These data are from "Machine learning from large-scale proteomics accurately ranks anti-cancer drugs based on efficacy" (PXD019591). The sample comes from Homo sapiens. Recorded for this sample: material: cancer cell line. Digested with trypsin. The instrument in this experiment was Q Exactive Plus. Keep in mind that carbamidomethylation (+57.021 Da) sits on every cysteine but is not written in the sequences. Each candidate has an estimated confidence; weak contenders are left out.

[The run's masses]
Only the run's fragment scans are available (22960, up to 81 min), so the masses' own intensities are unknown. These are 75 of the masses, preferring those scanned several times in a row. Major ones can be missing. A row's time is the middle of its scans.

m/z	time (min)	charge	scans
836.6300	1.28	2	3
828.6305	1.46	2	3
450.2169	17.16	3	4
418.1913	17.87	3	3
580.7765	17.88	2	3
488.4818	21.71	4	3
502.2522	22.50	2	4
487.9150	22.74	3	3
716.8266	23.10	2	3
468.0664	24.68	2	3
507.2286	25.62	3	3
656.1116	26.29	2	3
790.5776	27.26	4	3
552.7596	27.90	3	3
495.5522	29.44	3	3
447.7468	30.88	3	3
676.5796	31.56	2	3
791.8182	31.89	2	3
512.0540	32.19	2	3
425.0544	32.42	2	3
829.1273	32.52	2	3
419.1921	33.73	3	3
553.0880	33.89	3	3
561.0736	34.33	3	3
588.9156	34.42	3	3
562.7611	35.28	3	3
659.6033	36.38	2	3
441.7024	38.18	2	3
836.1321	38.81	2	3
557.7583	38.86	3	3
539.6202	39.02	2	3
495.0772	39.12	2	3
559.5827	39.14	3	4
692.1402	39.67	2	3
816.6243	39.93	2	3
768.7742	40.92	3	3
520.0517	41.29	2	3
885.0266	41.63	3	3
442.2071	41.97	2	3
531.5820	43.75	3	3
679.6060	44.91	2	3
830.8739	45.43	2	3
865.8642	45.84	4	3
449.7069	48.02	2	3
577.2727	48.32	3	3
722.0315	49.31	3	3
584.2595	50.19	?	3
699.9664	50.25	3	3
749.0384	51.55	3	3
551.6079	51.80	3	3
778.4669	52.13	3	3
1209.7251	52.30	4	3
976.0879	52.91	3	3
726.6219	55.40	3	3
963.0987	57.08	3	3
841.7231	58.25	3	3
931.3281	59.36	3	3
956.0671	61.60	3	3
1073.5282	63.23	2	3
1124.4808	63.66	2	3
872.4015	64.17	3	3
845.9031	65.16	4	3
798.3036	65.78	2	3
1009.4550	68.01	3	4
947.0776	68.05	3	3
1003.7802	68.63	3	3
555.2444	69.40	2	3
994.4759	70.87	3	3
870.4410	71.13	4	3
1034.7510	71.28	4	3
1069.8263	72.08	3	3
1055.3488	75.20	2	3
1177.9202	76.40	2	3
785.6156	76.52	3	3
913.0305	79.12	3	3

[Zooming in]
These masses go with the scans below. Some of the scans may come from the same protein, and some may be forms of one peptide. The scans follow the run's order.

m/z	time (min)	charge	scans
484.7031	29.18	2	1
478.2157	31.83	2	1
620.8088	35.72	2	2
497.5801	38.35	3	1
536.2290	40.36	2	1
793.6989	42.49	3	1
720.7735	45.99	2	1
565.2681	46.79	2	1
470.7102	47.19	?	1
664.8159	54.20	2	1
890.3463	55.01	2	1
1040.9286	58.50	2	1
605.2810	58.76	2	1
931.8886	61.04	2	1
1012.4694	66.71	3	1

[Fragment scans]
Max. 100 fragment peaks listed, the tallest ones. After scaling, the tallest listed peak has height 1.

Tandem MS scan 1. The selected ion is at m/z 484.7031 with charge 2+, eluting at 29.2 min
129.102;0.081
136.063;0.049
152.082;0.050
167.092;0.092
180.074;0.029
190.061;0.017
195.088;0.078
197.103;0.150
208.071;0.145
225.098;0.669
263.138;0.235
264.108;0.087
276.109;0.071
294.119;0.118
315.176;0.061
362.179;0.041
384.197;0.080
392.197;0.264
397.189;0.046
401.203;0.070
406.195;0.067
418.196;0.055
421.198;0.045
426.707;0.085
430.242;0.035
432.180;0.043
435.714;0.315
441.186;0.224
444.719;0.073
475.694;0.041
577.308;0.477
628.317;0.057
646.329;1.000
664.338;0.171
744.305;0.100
Rank 1: SHS[Phospho]GTRPF
Estimated confidence: 95%
Close rivals: n/a
Marked peaks: 263.14 = y2, 577.31 = y5, 744.31 = y6, 441.19 = y7(2+), 225.10 = b2, 646.33 = y6-H3PO4, 392.20 = y7-H3PO4(2+), 432.18 = y7-H2O(2+), 294.12 = b3-H3PO4, 197.10 = a2, 435.71 = parent-H3PO4(2+), 475.69 = parent-H2O(2+), 315.18 = internal GTR

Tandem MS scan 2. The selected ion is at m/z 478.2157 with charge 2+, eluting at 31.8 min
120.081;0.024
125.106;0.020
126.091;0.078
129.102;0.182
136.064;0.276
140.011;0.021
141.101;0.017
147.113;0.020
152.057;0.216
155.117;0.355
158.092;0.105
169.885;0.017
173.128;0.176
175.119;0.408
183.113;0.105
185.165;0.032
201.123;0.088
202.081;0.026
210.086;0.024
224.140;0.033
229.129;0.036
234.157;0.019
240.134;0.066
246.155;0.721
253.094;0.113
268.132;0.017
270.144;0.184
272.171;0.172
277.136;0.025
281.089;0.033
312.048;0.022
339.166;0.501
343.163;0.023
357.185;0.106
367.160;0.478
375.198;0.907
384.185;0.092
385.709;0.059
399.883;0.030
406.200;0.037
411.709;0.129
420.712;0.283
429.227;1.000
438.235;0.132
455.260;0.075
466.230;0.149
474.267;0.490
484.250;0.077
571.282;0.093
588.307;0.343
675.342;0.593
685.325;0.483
Rank 1: S[Phospho]LSNVEAR
Estimated confidence: 98%
Close rivals: n/a
Marked peaks: 175.12 = y1, 246.16 = y2, 375.20 = y3, 474.27 = y4, 588.31 = y5, 675.34 = y6, 281.09 = b2, 158.09 = y1-NH3, 229.13 = y2-NH3, 357.19 = y3-H2O, 571.28 = y5-NH3, 385.71 = y7-H2O(2+), 183.11 = b2-H3PO4, 270.14 = b3-H3PO4, 384.19 = b4-H3PO4, 140.01 = a1, 253.09 = a2, 429.23 = parent-H3PO4(2+), 173.13 = internal LS-CO, 201.12 = internal LS, 202.08 = internal SN, 343.16 = internal NVE

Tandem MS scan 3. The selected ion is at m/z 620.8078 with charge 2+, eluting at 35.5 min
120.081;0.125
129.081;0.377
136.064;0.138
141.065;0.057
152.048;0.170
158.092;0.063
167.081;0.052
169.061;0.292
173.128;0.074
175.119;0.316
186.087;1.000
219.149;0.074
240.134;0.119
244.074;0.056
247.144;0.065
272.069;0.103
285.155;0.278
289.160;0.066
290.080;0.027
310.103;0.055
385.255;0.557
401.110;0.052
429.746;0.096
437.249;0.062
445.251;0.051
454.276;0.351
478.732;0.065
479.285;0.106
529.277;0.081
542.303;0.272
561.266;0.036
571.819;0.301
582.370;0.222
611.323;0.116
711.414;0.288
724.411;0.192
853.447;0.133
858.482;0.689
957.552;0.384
Rank 1: GQVFEKS[Phospho]PLR
Estimated confidence: 99%
Close rivals: n/a
Marked peaks: 175.12 = y1, 385.26 = y3, 478.73 = y7(2+), 186.09 = b2, 285.16 = b3, 561.27 = b5, 454.28 = y4-H3PO4, 582.37 = y5-H3PO4, 711.41 = y6-H3PO4, 858.48 = y7-H3PO4, 429.75 = y7-H3PO4(2+), 957.55 = y8-H3PO4, 169.06 = b2-NH3, 158.09 = a2, 571.82 = parent-H3PO4(2+), 219.15 = internal VF-CO, 247.14 = internal VF, 120.08 = imm. F

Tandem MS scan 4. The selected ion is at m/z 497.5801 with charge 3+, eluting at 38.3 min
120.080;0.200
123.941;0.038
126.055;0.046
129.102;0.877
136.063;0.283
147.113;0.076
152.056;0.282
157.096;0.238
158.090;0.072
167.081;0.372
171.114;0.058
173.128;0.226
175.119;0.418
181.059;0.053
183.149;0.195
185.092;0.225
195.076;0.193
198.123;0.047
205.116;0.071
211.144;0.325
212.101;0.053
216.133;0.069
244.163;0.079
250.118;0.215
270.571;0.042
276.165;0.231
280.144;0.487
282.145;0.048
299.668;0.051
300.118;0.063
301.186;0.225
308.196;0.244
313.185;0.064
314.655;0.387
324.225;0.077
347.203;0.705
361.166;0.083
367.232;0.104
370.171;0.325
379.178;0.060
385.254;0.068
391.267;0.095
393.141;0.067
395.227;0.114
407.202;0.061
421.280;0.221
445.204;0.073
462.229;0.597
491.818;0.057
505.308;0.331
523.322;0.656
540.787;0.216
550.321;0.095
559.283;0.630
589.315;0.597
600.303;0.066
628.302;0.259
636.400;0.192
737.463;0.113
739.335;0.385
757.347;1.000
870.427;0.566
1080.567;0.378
Rank 1: KSPPLLES[Phospho]PDATR
Estimated confidence: 99%
Close rivals: n/a
Marked peaks: 175.12 = y1, 276.17 = y2, 347.20 = y3, 462.23 = y4, 559.28 = y5, 280.14 = y5(2+), 216.13 = b2, 313.19 = b3, 157.10 = b3(2+), 523.32 = b5, 636.40 = b6, 158.09 = y1-NH3, 445.20 = y4-NH3, 628.30 = y6-H3PO4, 314.66 = y6-H3PO4(2+), 757.35 = y7-H3PO4, 379.18 = y7-H3PO4(2+), 870.43 = y8-H3PO4, 1080.57 = y10-H3PO4, 540.79 = y10-H3PO4(2+), 589.32 = y11-H3PO4(2+), 198.12 = b2-H2O, 505.31 = b5-H2O, 167.08 = internal SP-H2O, 183.15 = internal PL-CO, 185.09 = internal SP, 211.14 = internal PL, 282.15 = internal SPP, 308.20 = internal PPL, 324.23 = internal PLL, 395.23 = internal SPPL, 421.28 = internal PPLL, 550.32 = internal PPLLE

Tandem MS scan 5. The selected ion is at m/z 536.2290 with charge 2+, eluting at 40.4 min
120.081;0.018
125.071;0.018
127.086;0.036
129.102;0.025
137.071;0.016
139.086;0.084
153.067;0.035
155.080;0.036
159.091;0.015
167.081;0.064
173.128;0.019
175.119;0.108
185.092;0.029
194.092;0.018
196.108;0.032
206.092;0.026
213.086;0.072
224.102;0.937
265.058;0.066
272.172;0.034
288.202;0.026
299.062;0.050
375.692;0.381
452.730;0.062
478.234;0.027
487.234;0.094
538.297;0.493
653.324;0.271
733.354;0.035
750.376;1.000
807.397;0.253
Rank 1: S[Phospho]PGPDYSLR
Estimated confidence: 99%
Close rivals: n/a
Marked peaks: 175.12 = y1, 288.20 = y2, 538.30 = y4, 653.32 = y5, 750.38 = y6, 375.69 = y6(2+), 807.40 = y7, 452.73 = y8(2+), 265.06 = b2, 733.35 = y6-NH3, 167.08 = b2-H3PO4, 224.10 = b3-H3PO4, 127.09 = internal PG-CO, 155.08 = internal PG, 185.09 = internal PD-CO, 213.09 = internal PD

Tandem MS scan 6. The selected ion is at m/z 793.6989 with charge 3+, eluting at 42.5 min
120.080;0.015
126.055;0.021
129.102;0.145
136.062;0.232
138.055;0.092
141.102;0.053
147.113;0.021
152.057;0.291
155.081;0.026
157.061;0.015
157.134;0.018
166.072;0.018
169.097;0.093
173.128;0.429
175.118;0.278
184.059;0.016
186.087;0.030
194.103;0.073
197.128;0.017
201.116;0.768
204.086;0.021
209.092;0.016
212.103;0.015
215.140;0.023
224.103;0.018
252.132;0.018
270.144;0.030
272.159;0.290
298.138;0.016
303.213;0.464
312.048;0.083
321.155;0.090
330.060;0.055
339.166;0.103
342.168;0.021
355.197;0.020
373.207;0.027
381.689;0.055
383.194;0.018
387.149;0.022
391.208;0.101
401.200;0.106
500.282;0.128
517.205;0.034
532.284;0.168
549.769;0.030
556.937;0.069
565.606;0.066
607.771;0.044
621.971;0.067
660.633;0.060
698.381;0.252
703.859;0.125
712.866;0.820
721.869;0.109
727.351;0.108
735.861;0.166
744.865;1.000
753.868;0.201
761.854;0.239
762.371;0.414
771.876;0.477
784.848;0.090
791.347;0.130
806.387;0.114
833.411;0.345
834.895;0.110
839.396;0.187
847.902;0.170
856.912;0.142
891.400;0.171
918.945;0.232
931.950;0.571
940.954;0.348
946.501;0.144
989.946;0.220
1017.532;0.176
Rank 1: SLAEPATS[Phospho]PGGNAEALATEGGDKR
Estimated confidence: 98%
Close rivals: n/a
Marked peaks: 175.12 = y1, 303.21 = y2, 532.28 = y5, 762.37 = y7, 381.69 = y7(2+), 833.41 = y8, 946.50 = y9, 1017.53 = y10, 771.88 = y16(2+), 989.95 = y20(2+), 272.16 = b3, 401.20 = b4, 806.39 = y17-H3PO4(2+), 856.91 = y18-H3PO4(2+), 940.95 = y20-H3PO4(2+), 383.19 = b4-H2O, 173.13 = a2, 373.21 = a4, 212.10 = internal PGG, 252.13 = internal PAT-H2O, 270.14 = internal PAT, 298.14 = internal AEP

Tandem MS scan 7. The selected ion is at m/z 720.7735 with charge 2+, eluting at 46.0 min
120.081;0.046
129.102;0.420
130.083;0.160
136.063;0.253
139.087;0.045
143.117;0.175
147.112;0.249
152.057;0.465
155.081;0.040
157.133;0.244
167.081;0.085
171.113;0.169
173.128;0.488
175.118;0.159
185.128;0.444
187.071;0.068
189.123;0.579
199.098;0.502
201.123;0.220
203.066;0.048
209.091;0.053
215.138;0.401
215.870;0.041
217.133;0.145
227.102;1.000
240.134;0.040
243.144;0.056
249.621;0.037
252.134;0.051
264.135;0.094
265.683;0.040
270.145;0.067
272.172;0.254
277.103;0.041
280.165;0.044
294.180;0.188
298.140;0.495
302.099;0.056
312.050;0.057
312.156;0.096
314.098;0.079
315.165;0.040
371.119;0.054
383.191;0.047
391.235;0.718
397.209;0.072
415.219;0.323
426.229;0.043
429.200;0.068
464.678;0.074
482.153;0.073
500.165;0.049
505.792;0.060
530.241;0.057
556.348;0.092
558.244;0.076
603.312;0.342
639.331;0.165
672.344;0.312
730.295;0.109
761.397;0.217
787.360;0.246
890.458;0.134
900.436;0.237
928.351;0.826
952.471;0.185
Rank 1: LAEDEGDS[Phospho]EPEAV
Estimated confidence: 99%
Close rivals: n/a
Marked peaks: 189.12 = y2, 415.22 = y4, 185.13 = b2, 429.20 = b4, 558.24 = b5, 730.30 = b7, 171.11 = y2-H2O, 397.21 = y4-H2O, 928.35 = b9-H3PO4, 157.13 = a2, 298.14 = internal PEA, 302.10 = internal DEG

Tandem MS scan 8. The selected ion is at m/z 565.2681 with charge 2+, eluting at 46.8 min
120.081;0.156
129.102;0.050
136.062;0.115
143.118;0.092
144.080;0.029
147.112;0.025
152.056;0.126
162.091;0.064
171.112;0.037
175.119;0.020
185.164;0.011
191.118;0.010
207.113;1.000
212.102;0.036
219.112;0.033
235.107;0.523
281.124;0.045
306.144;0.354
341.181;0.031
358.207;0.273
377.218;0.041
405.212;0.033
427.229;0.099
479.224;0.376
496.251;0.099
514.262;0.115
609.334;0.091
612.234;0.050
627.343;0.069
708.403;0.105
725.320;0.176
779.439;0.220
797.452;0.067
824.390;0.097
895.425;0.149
Rank 1: SFAVLSS[Phospho]PNK
Estimated confidence: 90%
Close rivals: SFAVLS[Phospho]SPNK [5%]
Marked peaks for the leading candidate: 147.11 = y1, 358.21 = y3, 612.23 = y5, 725.32 = y6, 824.39 = y7, 895.43 = y8, 235.11 = b2, 306.14 = b3, 405.21 = b4, 129.10 = y1-H2O, 341.18 = y3-NH3, 427.23 = y4-H3PO4, 514.26 = y5-H3PO4, 627.34 = y6-H3PO4, 797.45 = y8-H3PO4, 207.11 = a2, 377.22 = a4, 143.12 = internal AV-CO, 171.11 = internal AV, 191.12 = internal FA-CO, 212.10 = internal PN, 219.11 = internal FA, 120.08 = imm. F

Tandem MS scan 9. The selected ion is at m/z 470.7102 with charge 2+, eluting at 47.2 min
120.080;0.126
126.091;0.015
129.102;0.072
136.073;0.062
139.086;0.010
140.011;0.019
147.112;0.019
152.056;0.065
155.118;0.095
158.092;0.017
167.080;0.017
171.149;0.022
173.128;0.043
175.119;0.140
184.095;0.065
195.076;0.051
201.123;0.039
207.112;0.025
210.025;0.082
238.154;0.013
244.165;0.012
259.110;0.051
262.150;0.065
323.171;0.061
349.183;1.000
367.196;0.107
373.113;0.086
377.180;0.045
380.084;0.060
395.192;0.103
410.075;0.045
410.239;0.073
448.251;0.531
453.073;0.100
Rank 1: [Gln->pyro-Glu]-QT[Phospho]SLVSSR
Estimated confidence: 75%
Close rivals: [Gln->pyro-Glu]-QTS[Phospho]LVSSR [25%]
Marked peaks for the leading candidate: 175.12 = y1, 262.15 = y2, 349.18 = y3, 448.25 = y4, 380.08 = b3, 158.09 = y1-NH3, 195.08 = b2-H3PO4, 395.19 = b4-H3PO4, 173.13 = internal SL-CO, 201.12 = internal SL

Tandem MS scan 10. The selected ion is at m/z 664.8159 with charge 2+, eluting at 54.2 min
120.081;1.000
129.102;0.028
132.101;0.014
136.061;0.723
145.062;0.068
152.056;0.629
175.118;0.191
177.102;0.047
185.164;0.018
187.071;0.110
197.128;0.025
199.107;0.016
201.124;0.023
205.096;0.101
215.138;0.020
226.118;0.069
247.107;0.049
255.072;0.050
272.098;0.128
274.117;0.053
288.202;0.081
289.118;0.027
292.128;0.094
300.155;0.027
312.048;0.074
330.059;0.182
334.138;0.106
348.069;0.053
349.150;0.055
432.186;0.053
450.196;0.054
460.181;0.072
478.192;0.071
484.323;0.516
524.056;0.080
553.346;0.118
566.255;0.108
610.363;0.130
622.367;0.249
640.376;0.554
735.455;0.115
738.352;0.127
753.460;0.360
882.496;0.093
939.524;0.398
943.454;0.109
Rank 1: SGFGEISS[Phospho]PVIR
Estimated confidence: 90%
Close rivals: SGFGEIS[Phospho]SPVIR [5%]
Marked peaks for the leading candidate: 175.12 = y1, 288.20 = y2, 484.32 = y4, 738.35 = y6, 145.06 = b2, 292.13 = b3, 349.15 = b4, 478.19 = b5, 553.35 = y5-H3PO4, 640.38 = y6-H3PO4, 753.46 = y7-H3PO4, 882.50 = y8-H3PO4, 939.52 = y9-H3PO4, 274.12 = b3-H2O, 460.18 = b5-H2O, 943.45 = b10-H3PO4, 450.20 = a5, 177.10 = internal GF-CO, 187.07 = internal GE, 197.13 = internal PV, 201.12 = internal IS, 205.10 = internal GF, 300.16 = internal GEI, 334.14 = internal FGE, 120.08 = imm. F

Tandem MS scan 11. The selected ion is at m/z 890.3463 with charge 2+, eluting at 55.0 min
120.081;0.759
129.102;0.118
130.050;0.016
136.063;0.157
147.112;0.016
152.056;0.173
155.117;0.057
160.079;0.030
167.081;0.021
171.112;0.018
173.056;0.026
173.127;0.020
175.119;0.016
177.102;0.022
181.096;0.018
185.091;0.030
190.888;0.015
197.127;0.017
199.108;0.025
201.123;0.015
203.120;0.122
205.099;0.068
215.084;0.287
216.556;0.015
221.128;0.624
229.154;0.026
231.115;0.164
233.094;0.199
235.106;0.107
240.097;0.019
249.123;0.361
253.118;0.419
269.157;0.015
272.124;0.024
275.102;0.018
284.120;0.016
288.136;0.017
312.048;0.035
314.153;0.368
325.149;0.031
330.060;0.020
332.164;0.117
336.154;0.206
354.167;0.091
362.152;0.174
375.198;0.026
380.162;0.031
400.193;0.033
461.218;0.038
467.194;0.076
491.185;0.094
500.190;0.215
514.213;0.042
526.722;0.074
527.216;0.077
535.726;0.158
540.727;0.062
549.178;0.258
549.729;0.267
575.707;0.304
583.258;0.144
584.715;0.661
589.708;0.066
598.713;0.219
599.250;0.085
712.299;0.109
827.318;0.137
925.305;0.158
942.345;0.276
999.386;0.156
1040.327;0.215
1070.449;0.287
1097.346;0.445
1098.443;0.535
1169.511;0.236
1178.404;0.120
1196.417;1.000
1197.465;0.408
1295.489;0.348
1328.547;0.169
Rank 1: AGDRNS[Phospho]EDDGVVMTFS
Estimated confidence: 99%
Close rivals: n/a
Marked peaks: 253.12 = y2, 354.17 = y3, 400.19 = b4, 925.31 = b8, 1040.33 = b9, 1097.35 = b10, 549.18 = b10(2+), 1196.42 = b11, 598.71 = b11(2+), 1295.49 = b12, 235.11 = y2-H2O, 336.15 = y3-H2O, 467.19 = y4-H2O, 583.26 = b6-H3PO4, 712.30 = b7-H3PO4, 827.32 = b8-H3PO4, 942.35 = b9-H3PO4, 500.19 = b10-H3PO4(2+), 1098.44 = b11-H3PO4, 1178.40 = b11-H2O, 549.73 = b11-H3PO4(2+), 589.71 = b11-H2O(2+), 1328.55 = b13-H3PO4, 173.06 = internal GD, 203.12 = internal VM-CO, 205.10 = internal MT-CO, 215.08 = internal MT-H2O, 221.13 = internal TF-CO, 231.12 = internal VM, 233.09 = internal MT, 249.12 = internal TF, 272.12 = internal DGV, 314.15 = internal VMT-H2O, 332.16 = internal VMT, 362.15 = internal MTF-H2O, 380.16 = internal MTF, 120.08 = imm. F

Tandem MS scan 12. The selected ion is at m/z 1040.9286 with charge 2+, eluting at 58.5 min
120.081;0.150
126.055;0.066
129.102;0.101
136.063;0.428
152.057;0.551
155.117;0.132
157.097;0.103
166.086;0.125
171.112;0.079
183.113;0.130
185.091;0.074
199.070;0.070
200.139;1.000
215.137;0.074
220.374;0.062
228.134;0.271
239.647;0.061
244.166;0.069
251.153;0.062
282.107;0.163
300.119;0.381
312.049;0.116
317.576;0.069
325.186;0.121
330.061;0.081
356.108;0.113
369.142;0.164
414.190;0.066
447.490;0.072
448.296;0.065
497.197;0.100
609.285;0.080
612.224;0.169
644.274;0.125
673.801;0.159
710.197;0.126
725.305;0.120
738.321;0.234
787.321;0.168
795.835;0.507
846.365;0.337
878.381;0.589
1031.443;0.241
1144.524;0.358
Rank 1: NLPSDS[Phospho]QDLGQHGLEEDF
Estimated confidence: 60%
Close rivals: NLPS[Phospho]DSQDLGQHGLEEDF [25%]
Marked peaks for the leading candidate: 166.09 = y1, 846.37 = y7, 1031.44 = y9, 1144.52 = y10, 228.13 = b2, 325.19 = b3, 878.38 = y16-H3PO4(2+), 200.14 = a2, 282.11 = internal PSD-H2O, 300.12 = internal PSD, 710.20 = internal PSDS[Phospho]QD, 120.08 = imm. F

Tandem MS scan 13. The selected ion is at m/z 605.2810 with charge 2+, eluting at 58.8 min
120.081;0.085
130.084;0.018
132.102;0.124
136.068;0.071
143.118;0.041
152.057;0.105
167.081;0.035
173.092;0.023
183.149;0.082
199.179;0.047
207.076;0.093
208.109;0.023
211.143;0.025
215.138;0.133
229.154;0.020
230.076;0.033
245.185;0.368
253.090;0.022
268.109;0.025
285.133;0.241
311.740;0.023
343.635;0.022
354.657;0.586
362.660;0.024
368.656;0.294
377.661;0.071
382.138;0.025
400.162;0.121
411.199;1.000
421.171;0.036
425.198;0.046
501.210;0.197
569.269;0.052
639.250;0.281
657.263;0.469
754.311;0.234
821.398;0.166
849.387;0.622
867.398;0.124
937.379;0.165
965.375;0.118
Rank 1: FHDTSS[Phospho]PLLI
Estimated confidence: 75%
Close rivals: FHDTS[Phospho]SPLLI [20%]
Marked peaks for the leading candidate: 132.10 = y1, 245.19 = y2, 285.13 = b2, 400.16 = b3, 501.21 = b4, 965.38 = b8, 657.26 = b6-H3PO4, 754.31 = b7-H3PO4, 377.66 = b7-H3PO4(2+), 867.40 = b8-H3PO4, 937.38 = a8, 120.08 = imm. F

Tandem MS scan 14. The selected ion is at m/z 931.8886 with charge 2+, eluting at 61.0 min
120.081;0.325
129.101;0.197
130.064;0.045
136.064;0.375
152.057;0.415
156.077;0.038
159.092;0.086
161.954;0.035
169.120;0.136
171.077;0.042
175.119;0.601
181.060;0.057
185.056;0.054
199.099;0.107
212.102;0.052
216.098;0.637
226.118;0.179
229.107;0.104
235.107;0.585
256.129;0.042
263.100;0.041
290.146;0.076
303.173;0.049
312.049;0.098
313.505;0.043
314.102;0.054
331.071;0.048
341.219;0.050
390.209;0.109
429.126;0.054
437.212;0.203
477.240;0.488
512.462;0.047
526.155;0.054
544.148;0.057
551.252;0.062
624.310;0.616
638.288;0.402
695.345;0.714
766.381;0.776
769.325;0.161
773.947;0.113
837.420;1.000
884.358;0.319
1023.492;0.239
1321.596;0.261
Rank 1: TNLDDS[Phospho]NWAAAFSSQR
Estimated confidence: 99%
Close rivals: n/a
Marked peaks: 175.12 = y1, 390.21 = y3, 477.24 = y4, 624.31 = y5, 695.35 = y6, 766.38 = y7, 837.42 = y8, 1023.49 = y9, 216.10 = b2, 1321.60 = y12-H3PO4, 235.11 = internal FS, 120.08 = imm. F, 159.09 = imm. W

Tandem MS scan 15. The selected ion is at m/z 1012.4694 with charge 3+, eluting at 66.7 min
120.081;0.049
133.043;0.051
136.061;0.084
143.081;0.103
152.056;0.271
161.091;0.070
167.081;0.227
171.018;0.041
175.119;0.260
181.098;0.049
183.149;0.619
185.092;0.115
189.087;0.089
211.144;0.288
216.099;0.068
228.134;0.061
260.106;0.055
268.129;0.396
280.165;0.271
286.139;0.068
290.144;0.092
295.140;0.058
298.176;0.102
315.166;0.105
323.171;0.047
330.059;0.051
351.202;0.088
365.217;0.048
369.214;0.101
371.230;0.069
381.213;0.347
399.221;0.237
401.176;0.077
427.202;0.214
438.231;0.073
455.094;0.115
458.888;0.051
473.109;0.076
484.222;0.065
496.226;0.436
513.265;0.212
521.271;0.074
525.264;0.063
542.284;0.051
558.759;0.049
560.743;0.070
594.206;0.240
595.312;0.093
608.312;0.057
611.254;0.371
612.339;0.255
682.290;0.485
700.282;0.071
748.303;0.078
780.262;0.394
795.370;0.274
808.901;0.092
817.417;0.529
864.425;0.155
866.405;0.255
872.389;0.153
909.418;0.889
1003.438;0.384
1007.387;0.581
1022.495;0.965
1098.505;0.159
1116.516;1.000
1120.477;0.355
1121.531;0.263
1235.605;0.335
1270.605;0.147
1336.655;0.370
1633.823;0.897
Rank 1: STPIGTSCQGAMLPSITNVINLADS[Phospho]HDR
Estimated confidence: 99%
Close rivals: n/a
Marked peaks: 175.12 = y1, 290.14 = y2, 427.20 = y3, 594.21 = y4, 780.26 = y6, 1007.39 = y8, 1120.48 = y9, 560.74 = y9(2+), 866.41 = y15(2+), 1116.52 = y20(2+), 189.09 = b2, 286.14 = b3, 399.22 = b4, 496.23 = y4-H3PO4, 611.25 = y5-H3PO4, 682.29 = y6-H3PO4, 795.37 = y7-H3PO4, 909.42 = y8-H3PO4, 1022.50 = y9-H3PO4, 1235.61 = y11-H3PO4, 1336.66 = y12-H3PO4, 1633.82 = y15-H3PO4, 817.42 = y15-H3PO4(2+), 268.13 = b3-H2O, 381.21 = b4-H2O, 438.23 = b5-H2O, 161.09 = a2, 371.23 = a4, 167.08 = internal PS-H2O, 183.15 = internal PI-CO, 185.09 = internal PS, 211.14 = internal PI, 216.10 = internal TN, 228.13 = internal IN, 260.11 = internal GAM, 280.17 = internal LPS-H2O, 298.18 = internal LPS, 315.17 = internal TNV, 369.21 = internal TPIG, 513.27 = internal PSITN, 133.04 = imm. C(cam)

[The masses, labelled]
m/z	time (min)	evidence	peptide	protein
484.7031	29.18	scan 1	SHS[Phospho]GTRPF	GFI1 (or a close relative)
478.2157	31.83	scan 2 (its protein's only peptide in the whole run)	S[Phospho]LSNVEAR	PLA2G4A (rests on one peptide)
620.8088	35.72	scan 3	GQVFEKS[Phospho]PLR	RPL18A
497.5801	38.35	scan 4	KSPPLLES[Phospho]PDATR	SNX17
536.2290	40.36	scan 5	S[Phospho]PGPDYSLR	GFI1
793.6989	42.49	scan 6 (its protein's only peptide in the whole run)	SLAEPATS[Phospho]PGGNAEALATEGGDKR	ZBTB17 (rests on one peptide)
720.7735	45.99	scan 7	LAEDEGDS[Phospho]EPEAV	BAZ1B
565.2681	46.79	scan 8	SFAVLSS[Phospho]PNK (site uncertain)	CDCA2
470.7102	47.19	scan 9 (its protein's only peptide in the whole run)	[Gln->pyro-Glu]-QT[Phospho]SLVSSR (site uncertain)	SNW1 (rests on one peptide)
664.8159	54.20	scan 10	SGFGEISS[Phospho]PVIR (site uncertain)	NUP107
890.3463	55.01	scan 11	AGDRNS[Phospho]EDDGVVMTFS	AATF
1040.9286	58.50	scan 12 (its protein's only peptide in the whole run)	NLPSDS[Phospho]QDLGQHGLEEDF (site uncertain)	SRGN (rests on one peptide)
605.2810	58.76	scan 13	FHDTSS[Phospho]PLLI (site uncertain)	EPS15
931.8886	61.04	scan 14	TNLDDS[Phospho]NWAAAFSSQR	NUP107
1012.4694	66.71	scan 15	STPIGTSCQGAMLPSITNVINLADS[Phospho]HDR	TRRAP

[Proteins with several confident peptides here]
- Scans 1 and 5: 2 peptides of Zinc finger protein Gfi-1 (GFI1, Q99684). These scans cover residues 20-28 and 277-284 of its 422 residues. 1 of the peptides could also come from a close relative.
- Scans 10 and 14: 2 peptides of Nuclear pore complex protein Nup107 (NUP107, P57740). These scans cover residues 4-15 and 103-118 of its 925 residues.